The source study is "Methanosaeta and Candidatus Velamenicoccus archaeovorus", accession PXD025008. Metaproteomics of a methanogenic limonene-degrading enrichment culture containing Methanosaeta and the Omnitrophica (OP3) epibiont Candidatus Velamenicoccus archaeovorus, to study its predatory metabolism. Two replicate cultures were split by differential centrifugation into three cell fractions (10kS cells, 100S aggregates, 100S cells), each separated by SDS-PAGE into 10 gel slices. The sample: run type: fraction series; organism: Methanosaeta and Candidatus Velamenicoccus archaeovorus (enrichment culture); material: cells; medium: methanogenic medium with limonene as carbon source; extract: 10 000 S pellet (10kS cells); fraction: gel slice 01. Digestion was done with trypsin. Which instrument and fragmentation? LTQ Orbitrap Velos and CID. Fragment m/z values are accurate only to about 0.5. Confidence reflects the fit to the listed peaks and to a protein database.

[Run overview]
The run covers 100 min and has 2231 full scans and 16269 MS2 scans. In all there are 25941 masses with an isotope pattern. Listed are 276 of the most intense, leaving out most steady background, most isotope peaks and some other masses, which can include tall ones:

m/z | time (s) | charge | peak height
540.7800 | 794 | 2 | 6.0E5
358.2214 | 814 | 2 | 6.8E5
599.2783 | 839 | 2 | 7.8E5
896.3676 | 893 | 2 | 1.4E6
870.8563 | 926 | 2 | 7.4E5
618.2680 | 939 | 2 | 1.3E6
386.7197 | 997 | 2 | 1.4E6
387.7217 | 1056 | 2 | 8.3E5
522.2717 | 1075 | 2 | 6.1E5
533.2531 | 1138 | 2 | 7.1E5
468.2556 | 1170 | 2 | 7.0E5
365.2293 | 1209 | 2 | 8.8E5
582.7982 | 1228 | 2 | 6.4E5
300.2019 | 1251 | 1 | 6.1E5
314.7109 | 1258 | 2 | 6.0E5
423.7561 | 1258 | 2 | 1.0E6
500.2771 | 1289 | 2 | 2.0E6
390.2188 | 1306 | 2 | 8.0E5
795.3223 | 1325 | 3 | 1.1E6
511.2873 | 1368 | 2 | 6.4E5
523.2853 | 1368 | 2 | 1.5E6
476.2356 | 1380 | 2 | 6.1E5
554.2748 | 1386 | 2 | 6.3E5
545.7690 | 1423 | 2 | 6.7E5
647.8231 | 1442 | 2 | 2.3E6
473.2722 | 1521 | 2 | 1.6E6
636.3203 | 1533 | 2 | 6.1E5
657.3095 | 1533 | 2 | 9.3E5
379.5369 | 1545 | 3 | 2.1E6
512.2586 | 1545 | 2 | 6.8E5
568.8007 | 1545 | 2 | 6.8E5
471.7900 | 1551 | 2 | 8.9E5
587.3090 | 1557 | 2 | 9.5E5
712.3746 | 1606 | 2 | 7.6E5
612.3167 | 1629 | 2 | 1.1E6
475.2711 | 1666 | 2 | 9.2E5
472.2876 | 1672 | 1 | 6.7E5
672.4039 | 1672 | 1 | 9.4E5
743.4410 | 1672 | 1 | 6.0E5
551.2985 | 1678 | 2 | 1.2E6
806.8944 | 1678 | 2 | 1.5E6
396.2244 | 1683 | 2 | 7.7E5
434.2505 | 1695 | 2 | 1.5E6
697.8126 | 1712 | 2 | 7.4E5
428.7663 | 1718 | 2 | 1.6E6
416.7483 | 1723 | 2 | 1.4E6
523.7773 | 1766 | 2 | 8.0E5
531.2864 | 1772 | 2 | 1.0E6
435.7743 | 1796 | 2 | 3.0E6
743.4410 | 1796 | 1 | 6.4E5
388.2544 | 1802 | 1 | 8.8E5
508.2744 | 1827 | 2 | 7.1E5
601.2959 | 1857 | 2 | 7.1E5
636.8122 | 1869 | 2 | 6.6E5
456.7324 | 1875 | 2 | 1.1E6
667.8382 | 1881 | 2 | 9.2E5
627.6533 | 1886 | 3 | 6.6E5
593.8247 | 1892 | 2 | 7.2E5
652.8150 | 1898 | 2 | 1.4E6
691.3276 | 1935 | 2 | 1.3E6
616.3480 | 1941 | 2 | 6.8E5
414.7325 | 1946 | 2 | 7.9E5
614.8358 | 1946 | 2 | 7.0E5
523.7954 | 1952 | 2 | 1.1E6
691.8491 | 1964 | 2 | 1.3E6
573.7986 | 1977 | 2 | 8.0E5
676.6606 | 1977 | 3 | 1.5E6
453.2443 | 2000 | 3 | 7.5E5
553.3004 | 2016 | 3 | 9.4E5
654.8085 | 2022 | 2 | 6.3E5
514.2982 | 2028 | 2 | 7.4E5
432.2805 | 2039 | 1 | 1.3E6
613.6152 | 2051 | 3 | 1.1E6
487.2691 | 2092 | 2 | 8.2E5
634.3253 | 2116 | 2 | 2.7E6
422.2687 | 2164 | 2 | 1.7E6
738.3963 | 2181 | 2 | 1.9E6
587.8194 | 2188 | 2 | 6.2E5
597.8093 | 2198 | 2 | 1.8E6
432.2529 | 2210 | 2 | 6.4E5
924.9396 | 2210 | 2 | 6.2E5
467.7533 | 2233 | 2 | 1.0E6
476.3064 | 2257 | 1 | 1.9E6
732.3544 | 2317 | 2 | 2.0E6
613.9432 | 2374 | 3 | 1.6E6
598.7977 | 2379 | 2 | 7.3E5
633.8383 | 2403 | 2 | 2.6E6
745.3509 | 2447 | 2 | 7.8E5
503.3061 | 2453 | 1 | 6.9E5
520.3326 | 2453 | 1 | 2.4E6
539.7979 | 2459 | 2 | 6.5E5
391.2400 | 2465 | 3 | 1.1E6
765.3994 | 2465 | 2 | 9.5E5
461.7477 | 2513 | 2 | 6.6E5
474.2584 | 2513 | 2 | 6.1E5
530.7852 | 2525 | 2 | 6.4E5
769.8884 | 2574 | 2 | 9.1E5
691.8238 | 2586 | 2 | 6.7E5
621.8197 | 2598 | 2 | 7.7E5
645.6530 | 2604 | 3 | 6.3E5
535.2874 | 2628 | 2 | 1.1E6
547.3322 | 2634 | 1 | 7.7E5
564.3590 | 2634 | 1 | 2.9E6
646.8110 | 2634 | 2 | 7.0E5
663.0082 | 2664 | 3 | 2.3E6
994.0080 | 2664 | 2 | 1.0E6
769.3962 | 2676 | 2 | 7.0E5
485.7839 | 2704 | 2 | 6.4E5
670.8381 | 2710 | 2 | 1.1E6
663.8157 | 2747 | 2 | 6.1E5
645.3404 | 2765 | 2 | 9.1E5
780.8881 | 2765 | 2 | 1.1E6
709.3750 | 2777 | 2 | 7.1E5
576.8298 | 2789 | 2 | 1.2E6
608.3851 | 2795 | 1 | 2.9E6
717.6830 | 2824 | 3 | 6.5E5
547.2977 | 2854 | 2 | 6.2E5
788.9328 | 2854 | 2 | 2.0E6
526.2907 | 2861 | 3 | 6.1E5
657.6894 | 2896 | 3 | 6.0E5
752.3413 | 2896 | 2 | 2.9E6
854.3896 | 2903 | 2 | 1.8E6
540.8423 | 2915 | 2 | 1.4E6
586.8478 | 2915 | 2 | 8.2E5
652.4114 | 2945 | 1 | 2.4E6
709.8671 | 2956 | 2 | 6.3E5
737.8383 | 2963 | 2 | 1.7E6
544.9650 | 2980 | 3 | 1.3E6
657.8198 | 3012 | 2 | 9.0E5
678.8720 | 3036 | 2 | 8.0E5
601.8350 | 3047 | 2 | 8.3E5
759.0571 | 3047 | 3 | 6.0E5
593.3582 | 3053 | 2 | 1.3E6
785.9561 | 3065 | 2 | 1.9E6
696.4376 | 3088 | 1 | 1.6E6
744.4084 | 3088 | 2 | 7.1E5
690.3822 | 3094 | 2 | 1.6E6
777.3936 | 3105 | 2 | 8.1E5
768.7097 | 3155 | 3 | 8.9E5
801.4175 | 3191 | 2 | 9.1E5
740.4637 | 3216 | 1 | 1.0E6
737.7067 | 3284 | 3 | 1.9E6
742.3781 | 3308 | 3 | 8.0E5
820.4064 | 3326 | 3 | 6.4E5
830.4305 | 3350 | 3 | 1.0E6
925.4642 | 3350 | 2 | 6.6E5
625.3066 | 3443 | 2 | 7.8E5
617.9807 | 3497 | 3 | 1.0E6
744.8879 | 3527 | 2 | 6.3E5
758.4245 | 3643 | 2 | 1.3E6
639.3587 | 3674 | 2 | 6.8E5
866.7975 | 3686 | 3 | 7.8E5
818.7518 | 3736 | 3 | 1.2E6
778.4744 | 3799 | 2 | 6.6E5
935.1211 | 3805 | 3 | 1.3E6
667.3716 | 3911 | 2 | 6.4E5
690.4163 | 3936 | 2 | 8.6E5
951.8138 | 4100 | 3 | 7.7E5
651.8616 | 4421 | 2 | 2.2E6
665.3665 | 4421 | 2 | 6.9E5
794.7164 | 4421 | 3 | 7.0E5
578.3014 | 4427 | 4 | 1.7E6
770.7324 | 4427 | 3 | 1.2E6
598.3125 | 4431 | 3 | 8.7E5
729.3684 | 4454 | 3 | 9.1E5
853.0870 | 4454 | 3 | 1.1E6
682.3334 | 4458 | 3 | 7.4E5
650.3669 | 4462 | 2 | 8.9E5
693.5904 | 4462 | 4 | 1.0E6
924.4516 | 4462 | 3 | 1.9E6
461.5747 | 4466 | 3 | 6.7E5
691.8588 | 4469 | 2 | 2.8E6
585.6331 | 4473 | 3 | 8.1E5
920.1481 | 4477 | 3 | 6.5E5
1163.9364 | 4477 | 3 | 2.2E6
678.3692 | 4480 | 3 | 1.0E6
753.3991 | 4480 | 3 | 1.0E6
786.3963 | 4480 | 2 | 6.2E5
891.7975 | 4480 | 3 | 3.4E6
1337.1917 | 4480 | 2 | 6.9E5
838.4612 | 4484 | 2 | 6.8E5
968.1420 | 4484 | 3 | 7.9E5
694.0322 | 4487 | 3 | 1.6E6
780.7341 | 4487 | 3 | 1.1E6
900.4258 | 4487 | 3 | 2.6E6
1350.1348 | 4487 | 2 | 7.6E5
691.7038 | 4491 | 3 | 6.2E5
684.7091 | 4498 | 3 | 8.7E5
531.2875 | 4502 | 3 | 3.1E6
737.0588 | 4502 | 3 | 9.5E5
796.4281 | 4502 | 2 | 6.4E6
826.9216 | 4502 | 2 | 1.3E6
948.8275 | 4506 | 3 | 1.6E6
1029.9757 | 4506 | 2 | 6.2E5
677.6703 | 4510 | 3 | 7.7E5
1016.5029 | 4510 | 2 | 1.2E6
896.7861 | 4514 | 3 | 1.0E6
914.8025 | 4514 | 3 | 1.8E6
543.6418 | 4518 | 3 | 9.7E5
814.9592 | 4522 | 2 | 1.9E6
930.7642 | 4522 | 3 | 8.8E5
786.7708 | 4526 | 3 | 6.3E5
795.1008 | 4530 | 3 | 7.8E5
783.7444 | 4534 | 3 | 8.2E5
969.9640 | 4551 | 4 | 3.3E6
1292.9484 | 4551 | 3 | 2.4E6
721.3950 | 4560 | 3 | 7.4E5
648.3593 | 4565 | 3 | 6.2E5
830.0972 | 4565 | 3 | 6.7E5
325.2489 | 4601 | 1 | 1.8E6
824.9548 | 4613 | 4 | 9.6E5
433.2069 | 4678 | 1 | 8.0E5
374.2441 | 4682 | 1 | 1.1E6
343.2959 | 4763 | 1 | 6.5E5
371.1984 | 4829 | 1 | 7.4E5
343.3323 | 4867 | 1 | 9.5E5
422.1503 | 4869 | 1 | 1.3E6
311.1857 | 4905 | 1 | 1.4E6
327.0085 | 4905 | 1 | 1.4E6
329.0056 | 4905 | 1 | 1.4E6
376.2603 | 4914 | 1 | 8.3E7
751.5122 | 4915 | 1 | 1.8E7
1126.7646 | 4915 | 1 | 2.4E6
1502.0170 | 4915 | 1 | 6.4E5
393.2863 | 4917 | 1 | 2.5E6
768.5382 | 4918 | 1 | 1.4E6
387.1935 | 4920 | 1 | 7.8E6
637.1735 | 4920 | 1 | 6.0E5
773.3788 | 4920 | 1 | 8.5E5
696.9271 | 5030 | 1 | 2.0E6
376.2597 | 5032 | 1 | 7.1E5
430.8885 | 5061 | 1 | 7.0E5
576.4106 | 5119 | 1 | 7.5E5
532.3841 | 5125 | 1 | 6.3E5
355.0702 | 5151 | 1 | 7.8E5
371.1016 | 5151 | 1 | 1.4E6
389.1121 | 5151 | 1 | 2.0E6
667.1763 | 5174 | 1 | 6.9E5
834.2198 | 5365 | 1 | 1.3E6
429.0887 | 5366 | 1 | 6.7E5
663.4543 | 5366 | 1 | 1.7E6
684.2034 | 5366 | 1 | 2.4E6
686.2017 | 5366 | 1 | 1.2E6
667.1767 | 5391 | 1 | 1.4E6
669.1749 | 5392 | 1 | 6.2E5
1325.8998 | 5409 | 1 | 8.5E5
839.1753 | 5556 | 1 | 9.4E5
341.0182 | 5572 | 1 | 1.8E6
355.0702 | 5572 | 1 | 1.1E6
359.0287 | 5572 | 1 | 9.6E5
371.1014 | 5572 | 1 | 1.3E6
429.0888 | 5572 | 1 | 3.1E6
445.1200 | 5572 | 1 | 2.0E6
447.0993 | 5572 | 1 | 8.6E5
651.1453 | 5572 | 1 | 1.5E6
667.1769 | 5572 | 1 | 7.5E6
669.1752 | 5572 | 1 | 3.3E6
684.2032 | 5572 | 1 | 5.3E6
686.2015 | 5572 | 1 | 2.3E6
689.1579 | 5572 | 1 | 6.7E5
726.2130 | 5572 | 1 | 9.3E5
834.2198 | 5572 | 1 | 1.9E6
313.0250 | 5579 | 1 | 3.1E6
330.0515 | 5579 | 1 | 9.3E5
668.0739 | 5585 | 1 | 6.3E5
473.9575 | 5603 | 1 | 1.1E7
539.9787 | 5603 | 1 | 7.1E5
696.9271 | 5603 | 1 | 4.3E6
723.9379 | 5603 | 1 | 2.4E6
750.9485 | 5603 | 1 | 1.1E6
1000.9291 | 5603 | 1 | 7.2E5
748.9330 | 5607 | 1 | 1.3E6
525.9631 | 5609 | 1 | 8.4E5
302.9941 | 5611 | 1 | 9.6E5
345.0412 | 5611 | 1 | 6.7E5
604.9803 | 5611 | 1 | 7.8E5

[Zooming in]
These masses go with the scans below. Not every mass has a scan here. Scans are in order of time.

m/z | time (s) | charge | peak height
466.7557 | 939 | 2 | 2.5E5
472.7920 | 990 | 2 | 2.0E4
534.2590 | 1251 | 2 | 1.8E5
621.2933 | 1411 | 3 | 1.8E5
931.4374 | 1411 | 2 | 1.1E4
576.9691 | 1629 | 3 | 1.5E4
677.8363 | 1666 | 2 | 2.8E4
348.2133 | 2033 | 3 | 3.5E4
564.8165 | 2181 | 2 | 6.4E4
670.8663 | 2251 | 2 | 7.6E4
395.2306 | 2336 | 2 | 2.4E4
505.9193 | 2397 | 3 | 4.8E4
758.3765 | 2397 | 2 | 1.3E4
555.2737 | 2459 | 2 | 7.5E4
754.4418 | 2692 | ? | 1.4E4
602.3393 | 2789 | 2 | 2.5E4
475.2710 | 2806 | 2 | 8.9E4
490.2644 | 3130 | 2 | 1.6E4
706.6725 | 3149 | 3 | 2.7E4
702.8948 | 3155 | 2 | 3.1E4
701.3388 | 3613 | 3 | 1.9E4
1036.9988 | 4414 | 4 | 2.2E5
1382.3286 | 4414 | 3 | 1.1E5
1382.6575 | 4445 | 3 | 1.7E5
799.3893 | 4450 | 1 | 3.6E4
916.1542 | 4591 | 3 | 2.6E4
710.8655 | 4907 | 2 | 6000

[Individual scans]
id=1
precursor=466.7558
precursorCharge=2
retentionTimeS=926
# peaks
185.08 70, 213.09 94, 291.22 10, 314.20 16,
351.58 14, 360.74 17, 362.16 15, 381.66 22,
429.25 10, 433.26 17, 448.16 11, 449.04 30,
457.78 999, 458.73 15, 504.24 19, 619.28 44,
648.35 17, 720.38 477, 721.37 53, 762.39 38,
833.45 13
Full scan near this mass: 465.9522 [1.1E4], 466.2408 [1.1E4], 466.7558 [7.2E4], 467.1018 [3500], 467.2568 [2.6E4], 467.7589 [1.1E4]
Proposed peptide: VLTDAAASGK, secure
Annotation:
291.22,y3
362.16,y4
619.28,y7
720.38,y8
213.09,b2
314.20,b3
429.25,b4
185.08,a2
457.78,parent-18^2
721.37,y8+i

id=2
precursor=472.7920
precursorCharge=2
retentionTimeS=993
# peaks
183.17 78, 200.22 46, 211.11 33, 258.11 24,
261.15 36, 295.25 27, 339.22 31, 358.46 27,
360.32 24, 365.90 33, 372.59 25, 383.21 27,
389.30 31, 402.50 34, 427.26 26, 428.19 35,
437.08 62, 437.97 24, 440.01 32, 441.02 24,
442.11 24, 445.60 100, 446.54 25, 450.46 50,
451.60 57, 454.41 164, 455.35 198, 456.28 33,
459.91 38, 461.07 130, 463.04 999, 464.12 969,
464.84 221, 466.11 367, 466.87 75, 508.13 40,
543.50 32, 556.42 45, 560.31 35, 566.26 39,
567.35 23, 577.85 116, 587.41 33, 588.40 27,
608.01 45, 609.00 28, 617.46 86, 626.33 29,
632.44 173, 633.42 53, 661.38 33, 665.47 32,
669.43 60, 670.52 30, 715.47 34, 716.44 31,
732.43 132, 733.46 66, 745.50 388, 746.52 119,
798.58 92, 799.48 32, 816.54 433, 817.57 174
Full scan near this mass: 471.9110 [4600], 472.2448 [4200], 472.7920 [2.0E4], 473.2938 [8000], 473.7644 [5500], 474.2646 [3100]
Proposed peptide: KALGSVIEK, secure
Annotation:
389.30,y3
632.44,y6
745.50,y7
816.54,y8
200.22,b2
556.42,b6
669.43,b7
798.58,b8
183.17,b2-17
295.25,b3-18
633.42,y6+i
670.52,b7+i
746.52,y7+i
817.57,y8+i

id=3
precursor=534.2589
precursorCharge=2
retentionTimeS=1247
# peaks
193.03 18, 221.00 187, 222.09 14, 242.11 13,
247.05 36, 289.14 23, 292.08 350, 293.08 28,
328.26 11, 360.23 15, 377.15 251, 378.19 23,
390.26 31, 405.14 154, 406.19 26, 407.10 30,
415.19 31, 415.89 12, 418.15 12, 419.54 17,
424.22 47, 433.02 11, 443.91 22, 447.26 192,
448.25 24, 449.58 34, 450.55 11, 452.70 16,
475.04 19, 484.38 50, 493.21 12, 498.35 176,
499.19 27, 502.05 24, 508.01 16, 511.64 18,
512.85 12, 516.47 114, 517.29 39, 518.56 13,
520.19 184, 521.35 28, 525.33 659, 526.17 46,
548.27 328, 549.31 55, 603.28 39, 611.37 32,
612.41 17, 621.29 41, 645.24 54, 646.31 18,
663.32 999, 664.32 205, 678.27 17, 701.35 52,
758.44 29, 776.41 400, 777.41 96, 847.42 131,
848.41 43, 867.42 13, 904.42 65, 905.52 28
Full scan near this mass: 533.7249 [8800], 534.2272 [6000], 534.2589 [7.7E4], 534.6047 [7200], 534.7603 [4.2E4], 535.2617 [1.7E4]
Proposed peptide: YGAIDTGTNR, secure
Annotation:
289.14,y2
390.26,y3
447.26,y4
548.27,y5
663.32,y6
776.41,y7
847.42,y8
424.22,y8^2
904.42,y9
221.00,b2
292.08,b3
405.14,b4
520.19,b5
621.29,b6
678.27,b7
645.24,y6-18
758.44,y7-18
603.28,b6-18
377.15,a4
525.33,parent-18^2
406.19,b4+i
448.25,y4+i
521.35,b5+i
549.31,y5+i
664.32,y6+i
777.41,y7+i
848.41,y8+i
905.52,y9+i

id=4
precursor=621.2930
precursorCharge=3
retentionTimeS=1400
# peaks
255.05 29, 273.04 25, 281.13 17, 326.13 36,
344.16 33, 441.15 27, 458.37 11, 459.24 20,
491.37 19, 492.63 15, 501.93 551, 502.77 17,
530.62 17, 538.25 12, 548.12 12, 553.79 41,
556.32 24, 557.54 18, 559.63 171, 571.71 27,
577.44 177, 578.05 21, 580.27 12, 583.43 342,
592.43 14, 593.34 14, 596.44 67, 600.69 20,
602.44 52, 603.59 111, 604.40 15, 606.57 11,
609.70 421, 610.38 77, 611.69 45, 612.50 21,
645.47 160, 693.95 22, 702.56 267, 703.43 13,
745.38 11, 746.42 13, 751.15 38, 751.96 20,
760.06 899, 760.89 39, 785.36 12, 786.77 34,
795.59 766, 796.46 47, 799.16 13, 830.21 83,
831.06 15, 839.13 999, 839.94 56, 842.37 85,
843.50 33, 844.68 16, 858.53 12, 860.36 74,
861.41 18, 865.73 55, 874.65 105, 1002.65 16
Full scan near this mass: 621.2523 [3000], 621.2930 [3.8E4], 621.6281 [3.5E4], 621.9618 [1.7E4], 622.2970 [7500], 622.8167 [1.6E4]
Proposed peptide: GGASADNATDPANKTGWTK, secure
Annotation:
501.93,y9^2
609.70,y11^2
645.47,y12^2
702.56,y13^2
760.06,y14^2
795.59,y15^2
839.13,y16^2
874.65,y17^2
583.43,y17^3
273.04,b4
344.16,b5
459.24,b6
860.36,b10
571.71,b13^2
577.44,y17-18^3
255.05,b4-18
326.13,b5-18
441.15,b6-18
842.37,b10-18
559.63,y10^2 or y16^3
830.21,y16-18^2 or y16-17^2
843.50,b10-18+i
861.41,b10+i

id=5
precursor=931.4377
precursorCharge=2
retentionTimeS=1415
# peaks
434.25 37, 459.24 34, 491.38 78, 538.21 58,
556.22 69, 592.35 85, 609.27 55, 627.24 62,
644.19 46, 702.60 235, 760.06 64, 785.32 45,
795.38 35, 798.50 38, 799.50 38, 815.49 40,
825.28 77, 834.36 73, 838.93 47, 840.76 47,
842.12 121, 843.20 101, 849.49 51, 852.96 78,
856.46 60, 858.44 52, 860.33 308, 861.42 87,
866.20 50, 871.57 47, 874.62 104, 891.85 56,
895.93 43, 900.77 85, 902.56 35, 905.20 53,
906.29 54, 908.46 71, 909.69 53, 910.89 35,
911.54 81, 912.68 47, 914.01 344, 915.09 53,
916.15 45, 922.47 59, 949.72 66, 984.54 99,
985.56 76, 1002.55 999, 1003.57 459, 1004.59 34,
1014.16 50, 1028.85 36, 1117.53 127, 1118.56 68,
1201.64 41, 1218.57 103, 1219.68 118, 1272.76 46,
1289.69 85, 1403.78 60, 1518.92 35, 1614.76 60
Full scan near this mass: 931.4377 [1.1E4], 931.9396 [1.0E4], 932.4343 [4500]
The same neutral mass as scan 4, at another charge and at about the same time. Shared peaks include scan 4's b6, b10, y13^2, y14^2, y15^2, y16^2 and y17^2.
Proposed peptide: GGASADNATDPANKTGWTK, secure
Annotation:
434.25,y3
491.38,y4
592.35,y5
834.36,y7
1002.55,y9
1117.53,y10
1218.57,y11
1289.69,y12
1403.78,y13
702.60,y13^2
760.06,y14^2
795.38,y15^2
838.93,y16^2
874.62,y17^2
459.24,b6
644.19,b8
860.33,b10
1614.76,b17
984.54,y9-18
1201.64,y11-17
556.22,b7-17
627.24,b8-17
922.47,parent-18^2
861.42,b10+i
1003.57,y9+i
1118.56,y10+i

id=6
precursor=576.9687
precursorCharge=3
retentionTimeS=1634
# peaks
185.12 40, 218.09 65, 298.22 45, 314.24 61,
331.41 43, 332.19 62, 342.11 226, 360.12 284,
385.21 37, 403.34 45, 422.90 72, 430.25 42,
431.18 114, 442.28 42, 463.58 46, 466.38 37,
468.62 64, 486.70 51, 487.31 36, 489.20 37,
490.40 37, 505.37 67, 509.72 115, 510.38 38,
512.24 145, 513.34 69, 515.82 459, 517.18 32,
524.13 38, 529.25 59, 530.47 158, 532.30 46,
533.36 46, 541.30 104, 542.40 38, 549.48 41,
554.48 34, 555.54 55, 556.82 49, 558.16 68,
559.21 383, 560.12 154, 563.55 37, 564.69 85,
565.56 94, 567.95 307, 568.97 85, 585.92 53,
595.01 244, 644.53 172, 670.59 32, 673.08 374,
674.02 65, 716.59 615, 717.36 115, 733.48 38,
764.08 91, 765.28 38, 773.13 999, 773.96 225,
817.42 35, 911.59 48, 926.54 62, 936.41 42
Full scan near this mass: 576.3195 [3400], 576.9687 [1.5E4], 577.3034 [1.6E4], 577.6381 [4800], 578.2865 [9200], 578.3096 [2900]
Proposed peptide: AILSGVESKPEAM[Oxidation]PQR, secure
Annotation:
530.47,y9^2
595.01,y10^2
644.53,y11^2
673.08,y12^2
716.59,y13^2
773.13,y14^2
515.82,y14^3
185.12,b2
298.22,b3
385.21,b4
442.28,b5
541.30,b6
529.25,y4-18
764.08,y14-18^2
542.40,b6+i

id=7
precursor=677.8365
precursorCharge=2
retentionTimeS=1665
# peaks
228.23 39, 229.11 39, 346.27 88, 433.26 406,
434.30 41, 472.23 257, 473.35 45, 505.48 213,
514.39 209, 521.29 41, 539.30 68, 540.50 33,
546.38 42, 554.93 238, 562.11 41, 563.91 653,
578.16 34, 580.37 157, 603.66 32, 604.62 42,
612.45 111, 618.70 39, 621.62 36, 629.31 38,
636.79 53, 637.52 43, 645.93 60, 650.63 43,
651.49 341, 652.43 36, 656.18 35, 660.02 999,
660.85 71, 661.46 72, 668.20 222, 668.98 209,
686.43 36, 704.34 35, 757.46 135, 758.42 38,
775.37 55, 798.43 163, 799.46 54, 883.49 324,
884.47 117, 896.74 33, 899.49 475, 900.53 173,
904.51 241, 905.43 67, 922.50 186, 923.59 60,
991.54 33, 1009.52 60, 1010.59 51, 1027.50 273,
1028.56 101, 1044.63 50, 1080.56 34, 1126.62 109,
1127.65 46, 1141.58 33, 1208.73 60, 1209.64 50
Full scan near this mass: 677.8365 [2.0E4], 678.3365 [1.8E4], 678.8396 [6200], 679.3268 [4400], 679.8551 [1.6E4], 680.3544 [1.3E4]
Proposed peptide: EVVQTM[Oxidation]AFSAQK, secure
Annotation:
346.27,y3
433.26,y4
580.37,y5
651.49,y6
798.43,y7
899.49,y8
1027.50,y9
514.39,y9^2
1126.62,y10
563.91,y10^2
704.34,b6
775.37,b7
922.50,b8
1080.56,b10
505.48,y9-18^2
554.93,y10-18^2
539.30,b5-18
686.43,b6-18
757.46,b7-18
904.51,b8-18
991.54,b9-18
434.30,y4+i
540.50,b5-18+i
652.43,y6+i
799.46,y7+i
900.53,y8+i
923.59,b8+i
1028.56,y9+i
1127.65,y10+i

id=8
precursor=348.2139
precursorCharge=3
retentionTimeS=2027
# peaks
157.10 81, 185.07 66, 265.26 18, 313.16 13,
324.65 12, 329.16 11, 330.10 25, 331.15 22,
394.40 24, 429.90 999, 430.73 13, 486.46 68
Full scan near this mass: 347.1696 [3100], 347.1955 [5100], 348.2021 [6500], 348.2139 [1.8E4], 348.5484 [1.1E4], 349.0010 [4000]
Proposed peptide: ALAEEIKLR, secure
Annotation:
330.10,y5^2
394.40,y6^2
429.90,y7^2
486.46,y8^2
185.07,b2
157.10,a2 or y1-18

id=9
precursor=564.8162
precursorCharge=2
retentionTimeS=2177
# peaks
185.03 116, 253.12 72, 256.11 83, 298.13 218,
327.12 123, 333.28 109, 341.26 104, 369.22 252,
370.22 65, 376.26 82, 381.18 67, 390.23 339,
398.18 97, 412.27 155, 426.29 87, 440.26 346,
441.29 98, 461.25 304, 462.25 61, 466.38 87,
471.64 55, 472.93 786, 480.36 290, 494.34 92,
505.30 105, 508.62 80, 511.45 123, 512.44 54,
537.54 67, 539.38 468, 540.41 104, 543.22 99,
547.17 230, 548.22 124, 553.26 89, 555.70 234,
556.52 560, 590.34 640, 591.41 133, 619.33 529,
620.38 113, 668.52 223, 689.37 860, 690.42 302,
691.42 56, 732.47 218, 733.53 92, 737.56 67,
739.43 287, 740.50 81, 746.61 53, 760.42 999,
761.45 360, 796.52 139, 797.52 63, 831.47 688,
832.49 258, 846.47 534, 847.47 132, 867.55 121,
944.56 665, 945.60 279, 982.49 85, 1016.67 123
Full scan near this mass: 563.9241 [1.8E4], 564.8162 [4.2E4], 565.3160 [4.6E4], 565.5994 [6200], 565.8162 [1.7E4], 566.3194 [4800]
Proposed peptide: LALAAVEAGADK, secure
Annotation:
333.28,y3
390.23,y4
461.25,y5
590.34,y6
689.37,y7
760.42,y8
381.18,y8^2
831.47,y9
944.56,y10
472.93,y10^2
185.03,b2
298.13,b3
369.22,b4
440.26,b5
539.38,b6
668.52,b7
739.43,b8
796.52,b9
867.55,b10
982.49,b11
341.26,a4
412.27,a5
555.70,parent-18^2
370.22,b4+i
441.29,b5+i
462.25,y5+i
540.41,b6+i
591.41,y6+i
690.42,y7+i
740.50,b8+i
761.45,y8+i
797.52,b9+i
832.49,y9+i
945.60,y10+i

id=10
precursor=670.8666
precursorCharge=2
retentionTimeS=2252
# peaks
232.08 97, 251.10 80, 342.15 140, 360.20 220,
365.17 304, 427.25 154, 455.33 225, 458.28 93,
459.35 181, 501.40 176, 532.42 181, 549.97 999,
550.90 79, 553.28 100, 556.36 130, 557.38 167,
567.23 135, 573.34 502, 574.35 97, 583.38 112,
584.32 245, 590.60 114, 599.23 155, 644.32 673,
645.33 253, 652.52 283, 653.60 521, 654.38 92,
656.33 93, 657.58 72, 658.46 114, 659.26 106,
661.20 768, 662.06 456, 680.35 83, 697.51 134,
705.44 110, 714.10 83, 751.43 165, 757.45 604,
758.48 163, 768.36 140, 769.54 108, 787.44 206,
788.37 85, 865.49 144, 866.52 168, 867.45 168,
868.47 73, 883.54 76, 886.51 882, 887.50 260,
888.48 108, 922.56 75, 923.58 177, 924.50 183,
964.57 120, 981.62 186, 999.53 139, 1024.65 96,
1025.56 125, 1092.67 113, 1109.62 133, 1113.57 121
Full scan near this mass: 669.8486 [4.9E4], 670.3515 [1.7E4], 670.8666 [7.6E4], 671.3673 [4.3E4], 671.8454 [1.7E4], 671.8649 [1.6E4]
Proposed peptide: LNNLELANVQGR, secure
Annotation:
232.08,y2
360.20,y3
459.35,y4
573.34,y5
644.32,y6
757.45,y7
886.51,y8
999.53,y9
1113.57,y10
557.38,y10^2
342.15,b3
455.33,b4
584.32,b5
697.51,b6
768.36,b7
1109.62,b10
567.23,b5-17
680.35,b6-17
751.43,b7-17
865.49,b8-17
964.57,b9-17
1092.67,b10-17
427.25,a4
556.36,a5
981.62,b9 or y9-18
574.35,y5+i
645.33,y6+i
758.48,y7+i
887.50,y8+i

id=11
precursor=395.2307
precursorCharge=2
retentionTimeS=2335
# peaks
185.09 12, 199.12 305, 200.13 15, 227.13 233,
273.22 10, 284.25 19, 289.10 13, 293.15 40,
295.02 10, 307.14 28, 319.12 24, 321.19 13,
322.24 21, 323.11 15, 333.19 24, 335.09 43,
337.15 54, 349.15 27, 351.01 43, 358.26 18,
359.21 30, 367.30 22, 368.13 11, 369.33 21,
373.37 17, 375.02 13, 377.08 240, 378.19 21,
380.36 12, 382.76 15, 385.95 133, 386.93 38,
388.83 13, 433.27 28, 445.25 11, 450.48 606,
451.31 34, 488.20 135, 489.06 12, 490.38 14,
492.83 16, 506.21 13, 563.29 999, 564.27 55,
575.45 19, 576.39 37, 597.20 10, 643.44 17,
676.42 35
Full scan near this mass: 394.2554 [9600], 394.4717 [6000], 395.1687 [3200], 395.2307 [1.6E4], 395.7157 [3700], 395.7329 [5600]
Proposed peptide: LIGIMDK, probable
Annotation:
563.29,y5
676.42,y6
227.13,b2
488.20,y4-18
199.12,a2
369.33,a4
385.95,parent-18^2
489.06,y4-18+i
564.27,y5+i

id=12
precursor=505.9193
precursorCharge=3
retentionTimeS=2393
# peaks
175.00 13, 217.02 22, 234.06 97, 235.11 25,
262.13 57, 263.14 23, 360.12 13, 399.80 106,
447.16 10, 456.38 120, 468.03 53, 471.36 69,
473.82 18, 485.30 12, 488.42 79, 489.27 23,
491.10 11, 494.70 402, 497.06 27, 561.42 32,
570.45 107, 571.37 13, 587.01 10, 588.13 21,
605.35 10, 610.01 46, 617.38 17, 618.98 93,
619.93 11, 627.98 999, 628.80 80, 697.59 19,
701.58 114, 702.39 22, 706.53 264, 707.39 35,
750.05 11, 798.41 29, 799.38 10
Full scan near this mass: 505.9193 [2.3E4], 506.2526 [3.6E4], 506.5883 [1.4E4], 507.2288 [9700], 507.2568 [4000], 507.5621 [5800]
Proposed peptide: NFDEVIGQDHITK, probable
Annotation:
798.41,y7
399.80,y7^2
456.38,y8^2
570.45,y10^2
627.98,y11^2
701.58,y12^2
468.03,y12^3
262.13,b2
561.42,y10-18^2
618.98,y11-18^2
588.13,b5-17
234.06,a2
799.38,y7+i

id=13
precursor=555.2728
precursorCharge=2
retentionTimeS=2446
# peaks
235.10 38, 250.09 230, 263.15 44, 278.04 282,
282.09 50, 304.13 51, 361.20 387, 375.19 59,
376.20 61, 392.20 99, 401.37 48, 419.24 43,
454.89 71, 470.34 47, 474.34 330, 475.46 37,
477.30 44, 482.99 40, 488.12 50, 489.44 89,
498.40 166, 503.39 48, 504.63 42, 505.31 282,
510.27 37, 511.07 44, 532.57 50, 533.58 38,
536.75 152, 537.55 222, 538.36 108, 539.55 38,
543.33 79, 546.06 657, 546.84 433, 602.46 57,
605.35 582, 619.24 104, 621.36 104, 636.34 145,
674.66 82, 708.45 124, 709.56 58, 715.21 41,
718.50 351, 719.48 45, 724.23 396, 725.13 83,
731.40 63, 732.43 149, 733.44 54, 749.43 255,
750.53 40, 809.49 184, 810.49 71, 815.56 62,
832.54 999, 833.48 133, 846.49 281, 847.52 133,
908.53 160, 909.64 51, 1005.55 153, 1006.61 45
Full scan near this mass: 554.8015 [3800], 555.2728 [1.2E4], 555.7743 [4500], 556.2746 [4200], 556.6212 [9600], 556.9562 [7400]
Proposed peptide: NYNLMIGER, secure
Annotation:
304.13,y2
361.20,y3
474.34,y4
605.35,y5
718.50,y6
832.54,y7
498.40,y8^2
278.04,b2
392.20,b3
505.31,b4
636.34,b5
749.43,b6
815.56,y7-17
489.44,y8-18^2
375.19,b3-17
619.24,b5-17
731.40,b6-18
732.43,b6-17
250.09,a2
477.30,a4
546.06,parent-18^2
475.46,y4+i
719.48,y6+i
733.44,b6-17+i
750.53,b6+i
833.48,y7+i

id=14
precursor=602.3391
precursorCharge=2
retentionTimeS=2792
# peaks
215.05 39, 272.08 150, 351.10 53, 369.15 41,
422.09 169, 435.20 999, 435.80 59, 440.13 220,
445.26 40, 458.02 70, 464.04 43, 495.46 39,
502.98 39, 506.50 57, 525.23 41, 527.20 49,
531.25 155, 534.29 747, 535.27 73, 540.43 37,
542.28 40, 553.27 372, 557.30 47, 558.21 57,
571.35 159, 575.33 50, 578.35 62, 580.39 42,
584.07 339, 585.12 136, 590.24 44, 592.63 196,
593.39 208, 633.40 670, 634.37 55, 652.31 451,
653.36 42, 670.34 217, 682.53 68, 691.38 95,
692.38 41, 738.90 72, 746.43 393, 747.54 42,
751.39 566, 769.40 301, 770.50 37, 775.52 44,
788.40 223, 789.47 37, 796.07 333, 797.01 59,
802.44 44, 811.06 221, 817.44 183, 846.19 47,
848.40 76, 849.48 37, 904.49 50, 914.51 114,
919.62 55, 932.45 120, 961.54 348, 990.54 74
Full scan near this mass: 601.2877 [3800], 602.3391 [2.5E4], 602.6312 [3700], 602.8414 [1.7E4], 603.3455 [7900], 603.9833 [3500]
Proposed peptide: EIGSALVVYPR, secure
Annotation:
435.20,y3
534.29,y4
633.40,y5
746.43,y6
817.44,y7
961.54,y9
571.35,b6
670.34,b7
769.40,b8
932.45,b9
369.15,b4-18
440.13,b5-18
553.27,b6-18
652.31,b7-18
751.39,b8-18
914.51,b9-18
215.05,a2
272.08,a3 or y2
593.39,parent-18^2
535.27,y4+i
634.37,y5+i
653.36,b7-18+i
747.54,y6+i
770.50,b8+i

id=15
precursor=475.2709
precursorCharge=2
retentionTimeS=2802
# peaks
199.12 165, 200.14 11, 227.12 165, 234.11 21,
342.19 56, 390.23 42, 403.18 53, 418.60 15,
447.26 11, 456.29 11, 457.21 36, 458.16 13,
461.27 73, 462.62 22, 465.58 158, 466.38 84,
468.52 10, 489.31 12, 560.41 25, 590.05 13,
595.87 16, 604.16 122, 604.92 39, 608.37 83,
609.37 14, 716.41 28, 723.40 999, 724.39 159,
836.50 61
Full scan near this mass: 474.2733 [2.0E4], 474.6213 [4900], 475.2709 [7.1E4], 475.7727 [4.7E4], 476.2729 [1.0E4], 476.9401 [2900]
Proposed peptide: LLDFAGVSK, secure
Annotation:
234.11,y2
390.23,y4
608.37,y6
723.40,y7
836.50,y8
227.12,b2
342.19,b3
489.31,b4
560.41,b5
716.41,b7
199.12,a2
609.37,y6+i
724.39,y7+i

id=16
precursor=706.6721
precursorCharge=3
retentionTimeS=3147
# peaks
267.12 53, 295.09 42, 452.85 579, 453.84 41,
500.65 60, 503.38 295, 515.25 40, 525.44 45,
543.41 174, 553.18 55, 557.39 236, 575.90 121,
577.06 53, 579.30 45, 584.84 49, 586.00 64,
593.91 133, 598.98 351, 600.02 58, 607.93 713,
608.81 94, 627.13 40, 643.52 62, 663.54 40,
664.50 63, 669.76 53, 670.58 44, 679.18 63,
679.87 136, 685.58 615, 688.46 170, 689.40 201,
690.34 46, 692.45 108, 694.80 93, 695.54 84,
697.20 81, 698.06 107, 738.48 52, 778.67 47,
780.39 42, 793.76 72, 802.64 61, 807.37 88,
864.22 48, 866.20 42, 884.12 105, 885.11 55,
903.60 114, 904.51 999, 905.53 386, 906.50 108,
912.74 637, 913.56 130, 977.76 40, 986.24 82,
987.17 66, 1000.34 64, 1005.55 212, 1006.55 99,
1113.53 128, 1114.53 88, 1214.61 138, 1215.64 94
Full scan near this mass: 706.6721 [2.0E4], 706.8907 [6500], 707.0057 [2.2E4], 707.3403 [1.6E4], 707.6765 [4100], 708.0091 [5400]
Proposed peptide: M[Oxidation]FGYQHYGITPDIM[Oxidation]TLAK, secure
Annotation:
692.45,y6
807.37,y7
904.51,y8
452.85,y8^2
1005.55,y9
503.38,y9^2
738.48,y13^2
802.64,y14^2
884.12,y15^2
912.74,y16^2
986.24,y17^2
295.09,b2
515.25,b4
780.39,b6
1000.34,b8
1113.53,b9
557.39,b9^2
1214.61,b10
607.93,b10^2
903.60,y16-18^2
598.98,b10-18^2
267.12,a2
905.53,y8+i
1006.55,y9+i
1114.53,b9+i
1215.64,b10+i

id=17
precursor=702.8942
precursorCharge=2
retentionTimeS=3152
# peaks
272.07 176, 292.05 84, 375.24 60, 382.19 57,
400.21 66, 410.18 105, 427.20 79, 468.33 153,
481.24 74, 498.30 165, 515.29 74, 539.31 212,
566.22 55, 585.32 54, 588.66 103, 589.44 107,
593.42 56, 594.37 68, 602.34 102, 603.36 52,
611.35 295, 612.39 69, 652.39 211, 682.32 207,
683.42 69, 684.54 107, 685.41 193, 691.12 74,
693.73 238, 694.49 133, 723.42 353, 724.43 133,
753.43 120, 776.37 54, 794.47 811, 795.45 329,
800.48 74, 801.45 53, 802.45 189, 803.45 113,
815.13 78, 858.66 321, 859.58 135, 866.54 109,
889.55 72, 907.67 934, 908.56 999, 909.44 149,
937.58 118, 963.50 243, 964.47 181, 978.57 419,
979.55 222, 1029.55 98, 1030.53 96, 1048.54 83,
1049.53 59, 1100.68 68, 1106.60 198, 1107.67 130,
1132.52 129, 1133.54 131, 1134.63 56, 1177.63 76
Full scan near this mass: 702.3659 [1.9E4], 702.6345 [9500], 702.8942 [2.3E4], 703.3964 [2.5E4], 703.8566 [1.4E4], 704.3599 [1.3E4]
Proposed peptide: IGGAQAIAALAYGTK, secure
Annotation:
468.33,y4
539.31,y5
652.39,y6
723.42,y7
794.47,y8
907.67,y9
978.57,y10
1106.60,y11
1177.63,y12
589.44,y12^2
427.20,b5
498.30,b6
611.35,b7
682.32,b8
753.43,b9
866.54,b10
937.58,b11
1100.68,b12
776.37,y8-18
889.55,y9-18
410.18,b5-17
481.24,b6-17
593.42,b7-18
594.37,b7-17
693.73,parent-18^2
612.39,b7+i
683.42,b8+i
724.43,y7+i
795.45,y8+i
979.55,y10+i
1107.67,y11+i

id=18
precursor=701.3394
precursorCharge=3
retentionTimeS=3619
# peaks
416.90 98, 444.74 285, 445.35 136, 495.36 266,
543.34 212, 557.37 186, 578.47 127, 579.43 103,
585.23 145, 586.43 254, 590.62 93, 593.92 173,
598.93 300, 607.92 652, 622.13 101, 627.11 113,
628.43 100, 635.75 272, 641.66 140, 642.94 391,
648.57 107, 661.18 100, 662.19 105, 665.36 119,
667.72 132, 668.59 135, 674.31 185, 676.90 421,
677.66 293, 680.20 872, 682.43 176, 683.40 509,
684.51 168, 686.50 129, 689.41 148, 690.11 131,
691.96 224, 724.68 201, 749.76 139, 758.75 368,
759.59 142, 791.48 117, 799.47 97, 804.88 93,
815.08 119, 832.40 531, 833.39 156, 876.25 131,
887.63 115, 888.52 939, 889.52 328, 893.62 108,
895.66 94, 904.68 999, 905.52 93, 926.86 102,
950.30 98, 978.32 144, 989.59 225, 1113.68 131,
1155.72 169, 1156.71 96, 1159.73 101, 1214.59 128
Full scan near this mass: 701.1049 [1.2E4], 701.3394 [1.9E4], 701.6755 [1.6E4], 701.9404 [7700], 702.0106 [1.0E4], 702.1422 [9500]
Against scan 16, the neutral mass is about 16.00 Da lighter. The peaks in common include scan 16's b9, b9^2, b10 and b10^2. Shifted by that mass, divided by the ion's charge: that scan's y7 to 791.48, y8 to 888.52, y9 to 989.59, y9^2 to 495.36, y15^2 to 876.25.
Proposed peptide: M[Oxidation]FGYQHYGITPDIMTLAK, secure
Annotation:
791.48,y7
888.52,y8
989.59,y9
495.36,y9^2
1159.73,y11
662.19,y12^2
876.25,y15^2
904.68,y16^2
1113.68,b9
557.37,b9^2
1214.59,b10
607.92,b10^2
598.93,b10-18^2
978.32,y17^2 or b17^2
889.52,y8+i

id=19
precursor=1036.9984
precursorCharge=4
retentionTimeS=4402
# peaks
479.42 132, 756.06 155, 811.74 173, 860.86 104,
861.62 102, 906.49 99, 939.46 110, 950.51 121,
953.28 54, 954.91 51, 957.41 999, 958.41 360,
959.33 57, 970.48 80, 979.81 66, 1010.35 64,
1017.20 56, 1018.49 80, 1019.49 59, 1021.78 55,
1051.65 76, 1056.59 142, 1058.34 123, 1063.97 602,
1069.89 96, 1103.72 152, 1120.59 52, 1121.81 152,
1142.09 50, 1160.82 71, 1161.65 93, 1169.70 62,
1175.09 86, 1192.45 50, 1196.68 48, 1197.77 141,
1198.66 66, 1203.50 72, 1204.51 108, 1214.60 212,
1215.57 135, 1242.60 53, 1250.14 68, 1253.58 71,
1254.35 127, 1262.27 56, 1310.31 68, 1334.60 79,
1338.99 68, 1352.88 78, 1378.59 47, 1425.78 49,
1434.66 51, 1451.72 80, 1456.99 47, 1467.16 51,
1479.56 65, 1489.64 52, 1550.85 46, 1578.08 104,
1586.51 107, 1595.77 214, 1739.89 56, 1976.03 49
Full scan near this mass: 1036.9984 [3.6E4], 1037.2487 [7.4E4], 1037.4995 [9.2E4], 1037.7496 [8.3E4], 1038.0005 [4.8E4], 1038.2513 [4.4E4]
Proposed peptide: IQYSTDNGATYPNTIVSNLNNTGTYSWLVPDNPSQTAK, probable
Annotation:
957.41,y9
479.42,y9^2
1056.59,y10
1169.70,y11
1103.72,y20^2
1160.82,y21^2
1204.51,y22^2
1253.58,y23^2
1310.31,y24^2
950.51,b9
1051.65,b10
1214.60,b11
939.46,y9-18
958.41,y9+i
1215.57,b11+i

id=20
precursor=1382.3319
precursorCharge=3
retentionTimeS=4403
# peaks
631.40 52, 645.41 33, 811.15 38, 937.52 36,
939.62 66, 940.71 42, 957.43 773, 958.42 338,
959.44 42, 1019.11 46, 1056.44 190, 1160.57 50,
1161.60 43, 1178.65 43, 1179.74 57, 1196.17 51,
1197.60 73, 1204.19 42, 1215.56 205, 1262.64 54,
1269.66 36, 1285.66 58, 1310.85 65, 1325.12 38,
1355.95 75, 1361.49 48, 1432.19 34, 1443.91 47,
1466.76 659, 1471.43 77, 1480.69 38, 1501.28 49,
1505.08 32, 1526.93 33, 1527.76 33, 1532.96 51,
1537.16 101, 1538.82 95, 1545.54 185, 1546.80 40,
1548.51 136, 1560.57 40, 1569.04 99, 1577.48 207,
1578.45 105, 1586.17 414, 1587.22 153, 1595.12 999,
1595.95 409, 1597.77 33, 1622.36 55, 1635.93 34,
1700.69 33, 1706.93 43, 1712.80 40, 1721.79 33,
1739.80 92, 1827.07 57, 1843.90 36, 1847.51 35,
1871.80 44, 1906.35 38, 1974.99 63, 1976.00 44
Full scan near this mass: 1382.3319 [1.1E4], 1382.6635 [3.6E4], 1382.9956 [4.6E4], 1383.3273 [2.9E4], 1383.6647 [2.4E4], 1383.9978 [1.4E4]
The same neutral mass as scan 19, at another charge and at about the same time. The peaks in common include scan 19's y9, y10, y21^2 and y22^2.
Proposed peptide: IQYSTDNGATYPNTIVSNLNNTGTYSWLVPDNPSQTAK, uncertain
Annotation:
631.40,y6
957.43,y9
1056.44,y10
1706.93,y15
1160.57,y21^2
1204.19,y22^2
1545.54,b28^2
1595.12,b29^2
1700.69,b31^2
1538.82,y28-18^2
1721.79,b16-17
1586.17,b29-18^2
958.42,y9+i

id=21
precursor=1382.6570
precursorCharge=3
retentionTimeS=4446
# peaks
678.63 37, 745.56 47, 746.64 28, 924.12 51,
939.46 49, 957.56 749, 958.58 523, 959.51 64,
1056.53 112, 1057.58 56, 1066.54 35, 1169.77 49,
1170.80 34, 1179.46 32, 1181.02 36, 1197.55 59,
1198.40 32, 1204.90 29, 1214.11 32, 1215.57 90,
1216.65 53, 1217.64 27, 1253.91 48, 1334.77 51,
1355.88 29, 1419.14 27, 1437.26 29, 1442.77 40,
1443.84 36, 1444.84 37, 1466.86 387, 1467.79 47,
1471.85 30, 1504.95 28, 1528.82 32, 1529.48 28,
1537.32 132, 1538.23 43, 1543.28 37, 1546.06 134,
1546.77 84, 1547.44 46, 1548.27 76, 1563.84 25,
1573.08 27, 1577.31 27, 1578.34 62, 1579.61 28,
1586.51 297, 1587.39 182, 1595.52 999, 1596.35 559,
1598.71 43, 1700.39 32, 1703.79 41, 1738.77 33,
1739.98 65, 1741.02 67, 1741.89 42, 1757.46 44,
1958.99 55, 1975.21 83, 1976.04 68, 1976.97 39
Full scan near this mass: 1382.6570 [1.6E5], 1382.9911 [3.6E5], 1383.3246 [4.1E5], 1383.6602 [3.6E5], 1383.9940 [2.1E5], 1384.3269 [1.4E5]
Proposed peptide: IQYSTDNGATYPNTIVSNLN[Deamidated]NTGTYSWLVPDNPSQTAK, outside chance; or IQYSTDNGATYPNTIVSNLNN[Deamidated]TGTYSWLVPDNPSQTAK, outside chance; or IQYSTDNGATYPNTIVSN[Deamidated]LNNTGTYSWLVPDNPSQTAK, outside chance; or IQYSTDNGATYPN[Deamidated]TIVSNLNNTGTYSWLVPDNPSQTAK, outside chance
These differ only in where the modification sits.
Annotation (first sequence):
745.56,y7
957.56,y9
1056.53,y10
1169.77,y11
1355.88,y12
1442.77,y13
1466.86,y27^2
1548.27,y28^2
1598.71,y29^2
1738.77,b16
1546.06,b28^2
1595.52,b29^2
939.46,y9-18
1197.55,b11-17
1586.51,b29-18^2
746.64,y7+i
958.58,y9+i
1057.58,y10+i
1170.80,y11+i
1198.40,b11-17+i
1443.84,y13+i

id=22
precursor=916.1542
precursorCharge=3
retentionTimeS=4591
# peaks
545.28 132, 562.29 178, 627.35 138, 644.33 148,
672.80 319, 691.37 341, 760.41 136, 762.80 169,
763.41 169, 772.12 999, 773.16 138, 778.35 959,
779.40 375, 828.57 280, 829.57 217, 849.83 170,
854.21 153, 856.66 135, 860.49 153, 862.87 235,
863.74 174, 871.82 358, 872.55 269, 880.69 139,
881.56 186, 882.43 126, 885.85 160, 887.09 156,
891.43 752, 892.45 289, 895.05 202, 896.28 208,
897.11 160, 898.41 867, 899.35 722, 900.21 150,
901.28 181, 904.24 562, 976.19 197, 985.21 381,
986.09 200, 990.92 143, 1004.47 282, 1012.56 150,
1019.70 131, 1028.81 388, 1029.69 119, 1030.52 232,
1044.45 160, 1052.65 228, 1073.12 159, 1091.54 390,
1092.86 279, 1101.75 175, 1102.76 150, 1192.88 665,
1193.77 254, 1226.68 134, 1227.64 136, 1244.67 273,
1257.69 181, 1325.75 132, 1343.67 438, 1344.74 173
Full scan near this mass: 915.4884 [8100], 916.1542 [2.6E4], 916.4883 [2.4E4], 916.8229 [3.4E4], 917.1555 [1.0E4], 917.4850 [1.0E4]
Proposed peptide: QLATMVESGITLVQALSILSEQAESK, secure
Annotation:
562.29,y5
691.37,y6
778.35,y7
891.43,y8
1004.47,y9
1091.54,y10
1101.75,y21^2
545.28,b5
644.33,b6
860.49,b8
1030.52,b10
1244.67,b12
1343.67,b13
672.80,b13^2
772.12,b15^2
828.57,b16^2
871.82,b17^2
985.21,b19^2
1028.81,b20^2
1192.88,b23^2
627.35,b6-17
1226.68,b12-18
1227.64,b12-17
1325.75,b13-18
976.19,b19-18^2
1019.70,b20-18^2
779.40,y7+i
892.45,y8+i
1344.74,b13+i

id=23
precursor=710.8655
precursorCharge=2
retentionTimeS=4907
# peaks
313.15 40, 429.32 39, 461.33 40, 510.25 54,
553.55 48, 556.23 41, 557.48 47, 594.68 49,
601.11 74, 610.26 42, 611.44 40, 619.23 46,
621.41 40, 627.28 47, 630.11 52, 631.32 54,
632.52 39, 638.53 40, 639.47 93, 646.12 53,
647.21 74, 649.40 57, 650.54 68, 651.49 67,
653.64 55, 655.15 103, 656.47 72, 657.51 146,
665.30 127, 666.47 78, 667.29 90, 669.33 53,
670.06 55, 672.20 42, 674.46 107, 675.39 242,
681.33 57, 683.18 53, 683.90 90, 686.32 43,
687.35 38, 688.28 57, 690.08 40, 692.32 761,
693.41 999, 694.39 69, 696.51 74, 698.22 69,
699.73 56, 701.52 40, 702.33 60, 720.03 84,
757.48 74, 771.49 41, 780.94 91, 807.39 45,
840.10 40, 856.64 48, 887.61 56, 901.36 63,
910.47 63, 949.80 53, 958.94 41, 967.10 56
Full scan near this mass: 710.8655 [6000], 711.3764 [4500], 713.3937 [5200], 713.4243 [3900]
Proposed peptide: unidentified

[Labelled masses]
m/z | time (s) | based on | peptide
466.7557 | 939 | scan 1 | VLTDAAASGK
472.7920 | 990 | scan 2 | KALGSVIEK
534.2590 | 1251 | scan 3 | YGAIDTGTNR
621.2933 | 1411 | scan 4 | GGASADNATDPANKTGWTK
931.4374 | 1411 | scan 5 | GGASADNATDPANKTGWTK
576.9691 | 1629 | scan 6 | AILSGVESKPEAM[Oxidation]PQR
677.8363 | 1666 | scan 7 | EVVQTM[Oxidation]AFSAQK
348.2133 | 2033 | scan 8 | ALAEEIKLR
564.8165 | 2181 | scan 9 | LALAAVEAGADK
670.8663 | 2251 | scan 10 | LNNLELANVQGR
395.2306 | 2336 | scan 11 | LIGIMDK
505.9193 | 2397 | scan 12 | NFDEVIGQDHITK
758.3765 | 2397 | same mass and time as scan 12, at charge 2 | NFDEVIGQDHITK
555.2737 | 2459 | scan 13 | NYNLMIGER
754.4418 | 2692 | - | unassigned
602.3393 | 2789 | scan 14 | EIGSALVVYPR
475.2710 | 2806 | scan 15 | LLDFAGVSK
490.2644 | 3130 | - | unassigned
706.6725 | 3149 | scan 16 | M[Oxidation]FGYQHYGITPDIM[Oxidation]TLAK
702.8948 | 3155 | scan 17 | IGGAQAIAALAYGTK
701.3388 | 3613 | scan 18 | M[Oxidation]FGYQHYGITPDIMTLAK
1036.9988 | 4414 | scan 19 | IQYSTDNGATYPNTIVSNLNNTGTYSWLVPDNPSQTAK
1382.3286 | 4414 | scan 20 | IQYSTDNGATYPNTIVSNLNNTGTYSWLVPDNPSQTAK (uncertain)
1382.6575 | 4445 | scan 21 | IQYSTDNGATYPNTIVSNLN[Deamidated]NTGTYSWLVPDNPSQTAK (only a guess)
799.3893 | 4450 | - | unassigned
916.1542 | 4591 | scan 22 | QLATMVESGITLVQALSILSEQAESK
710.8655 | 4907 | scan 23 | unassigned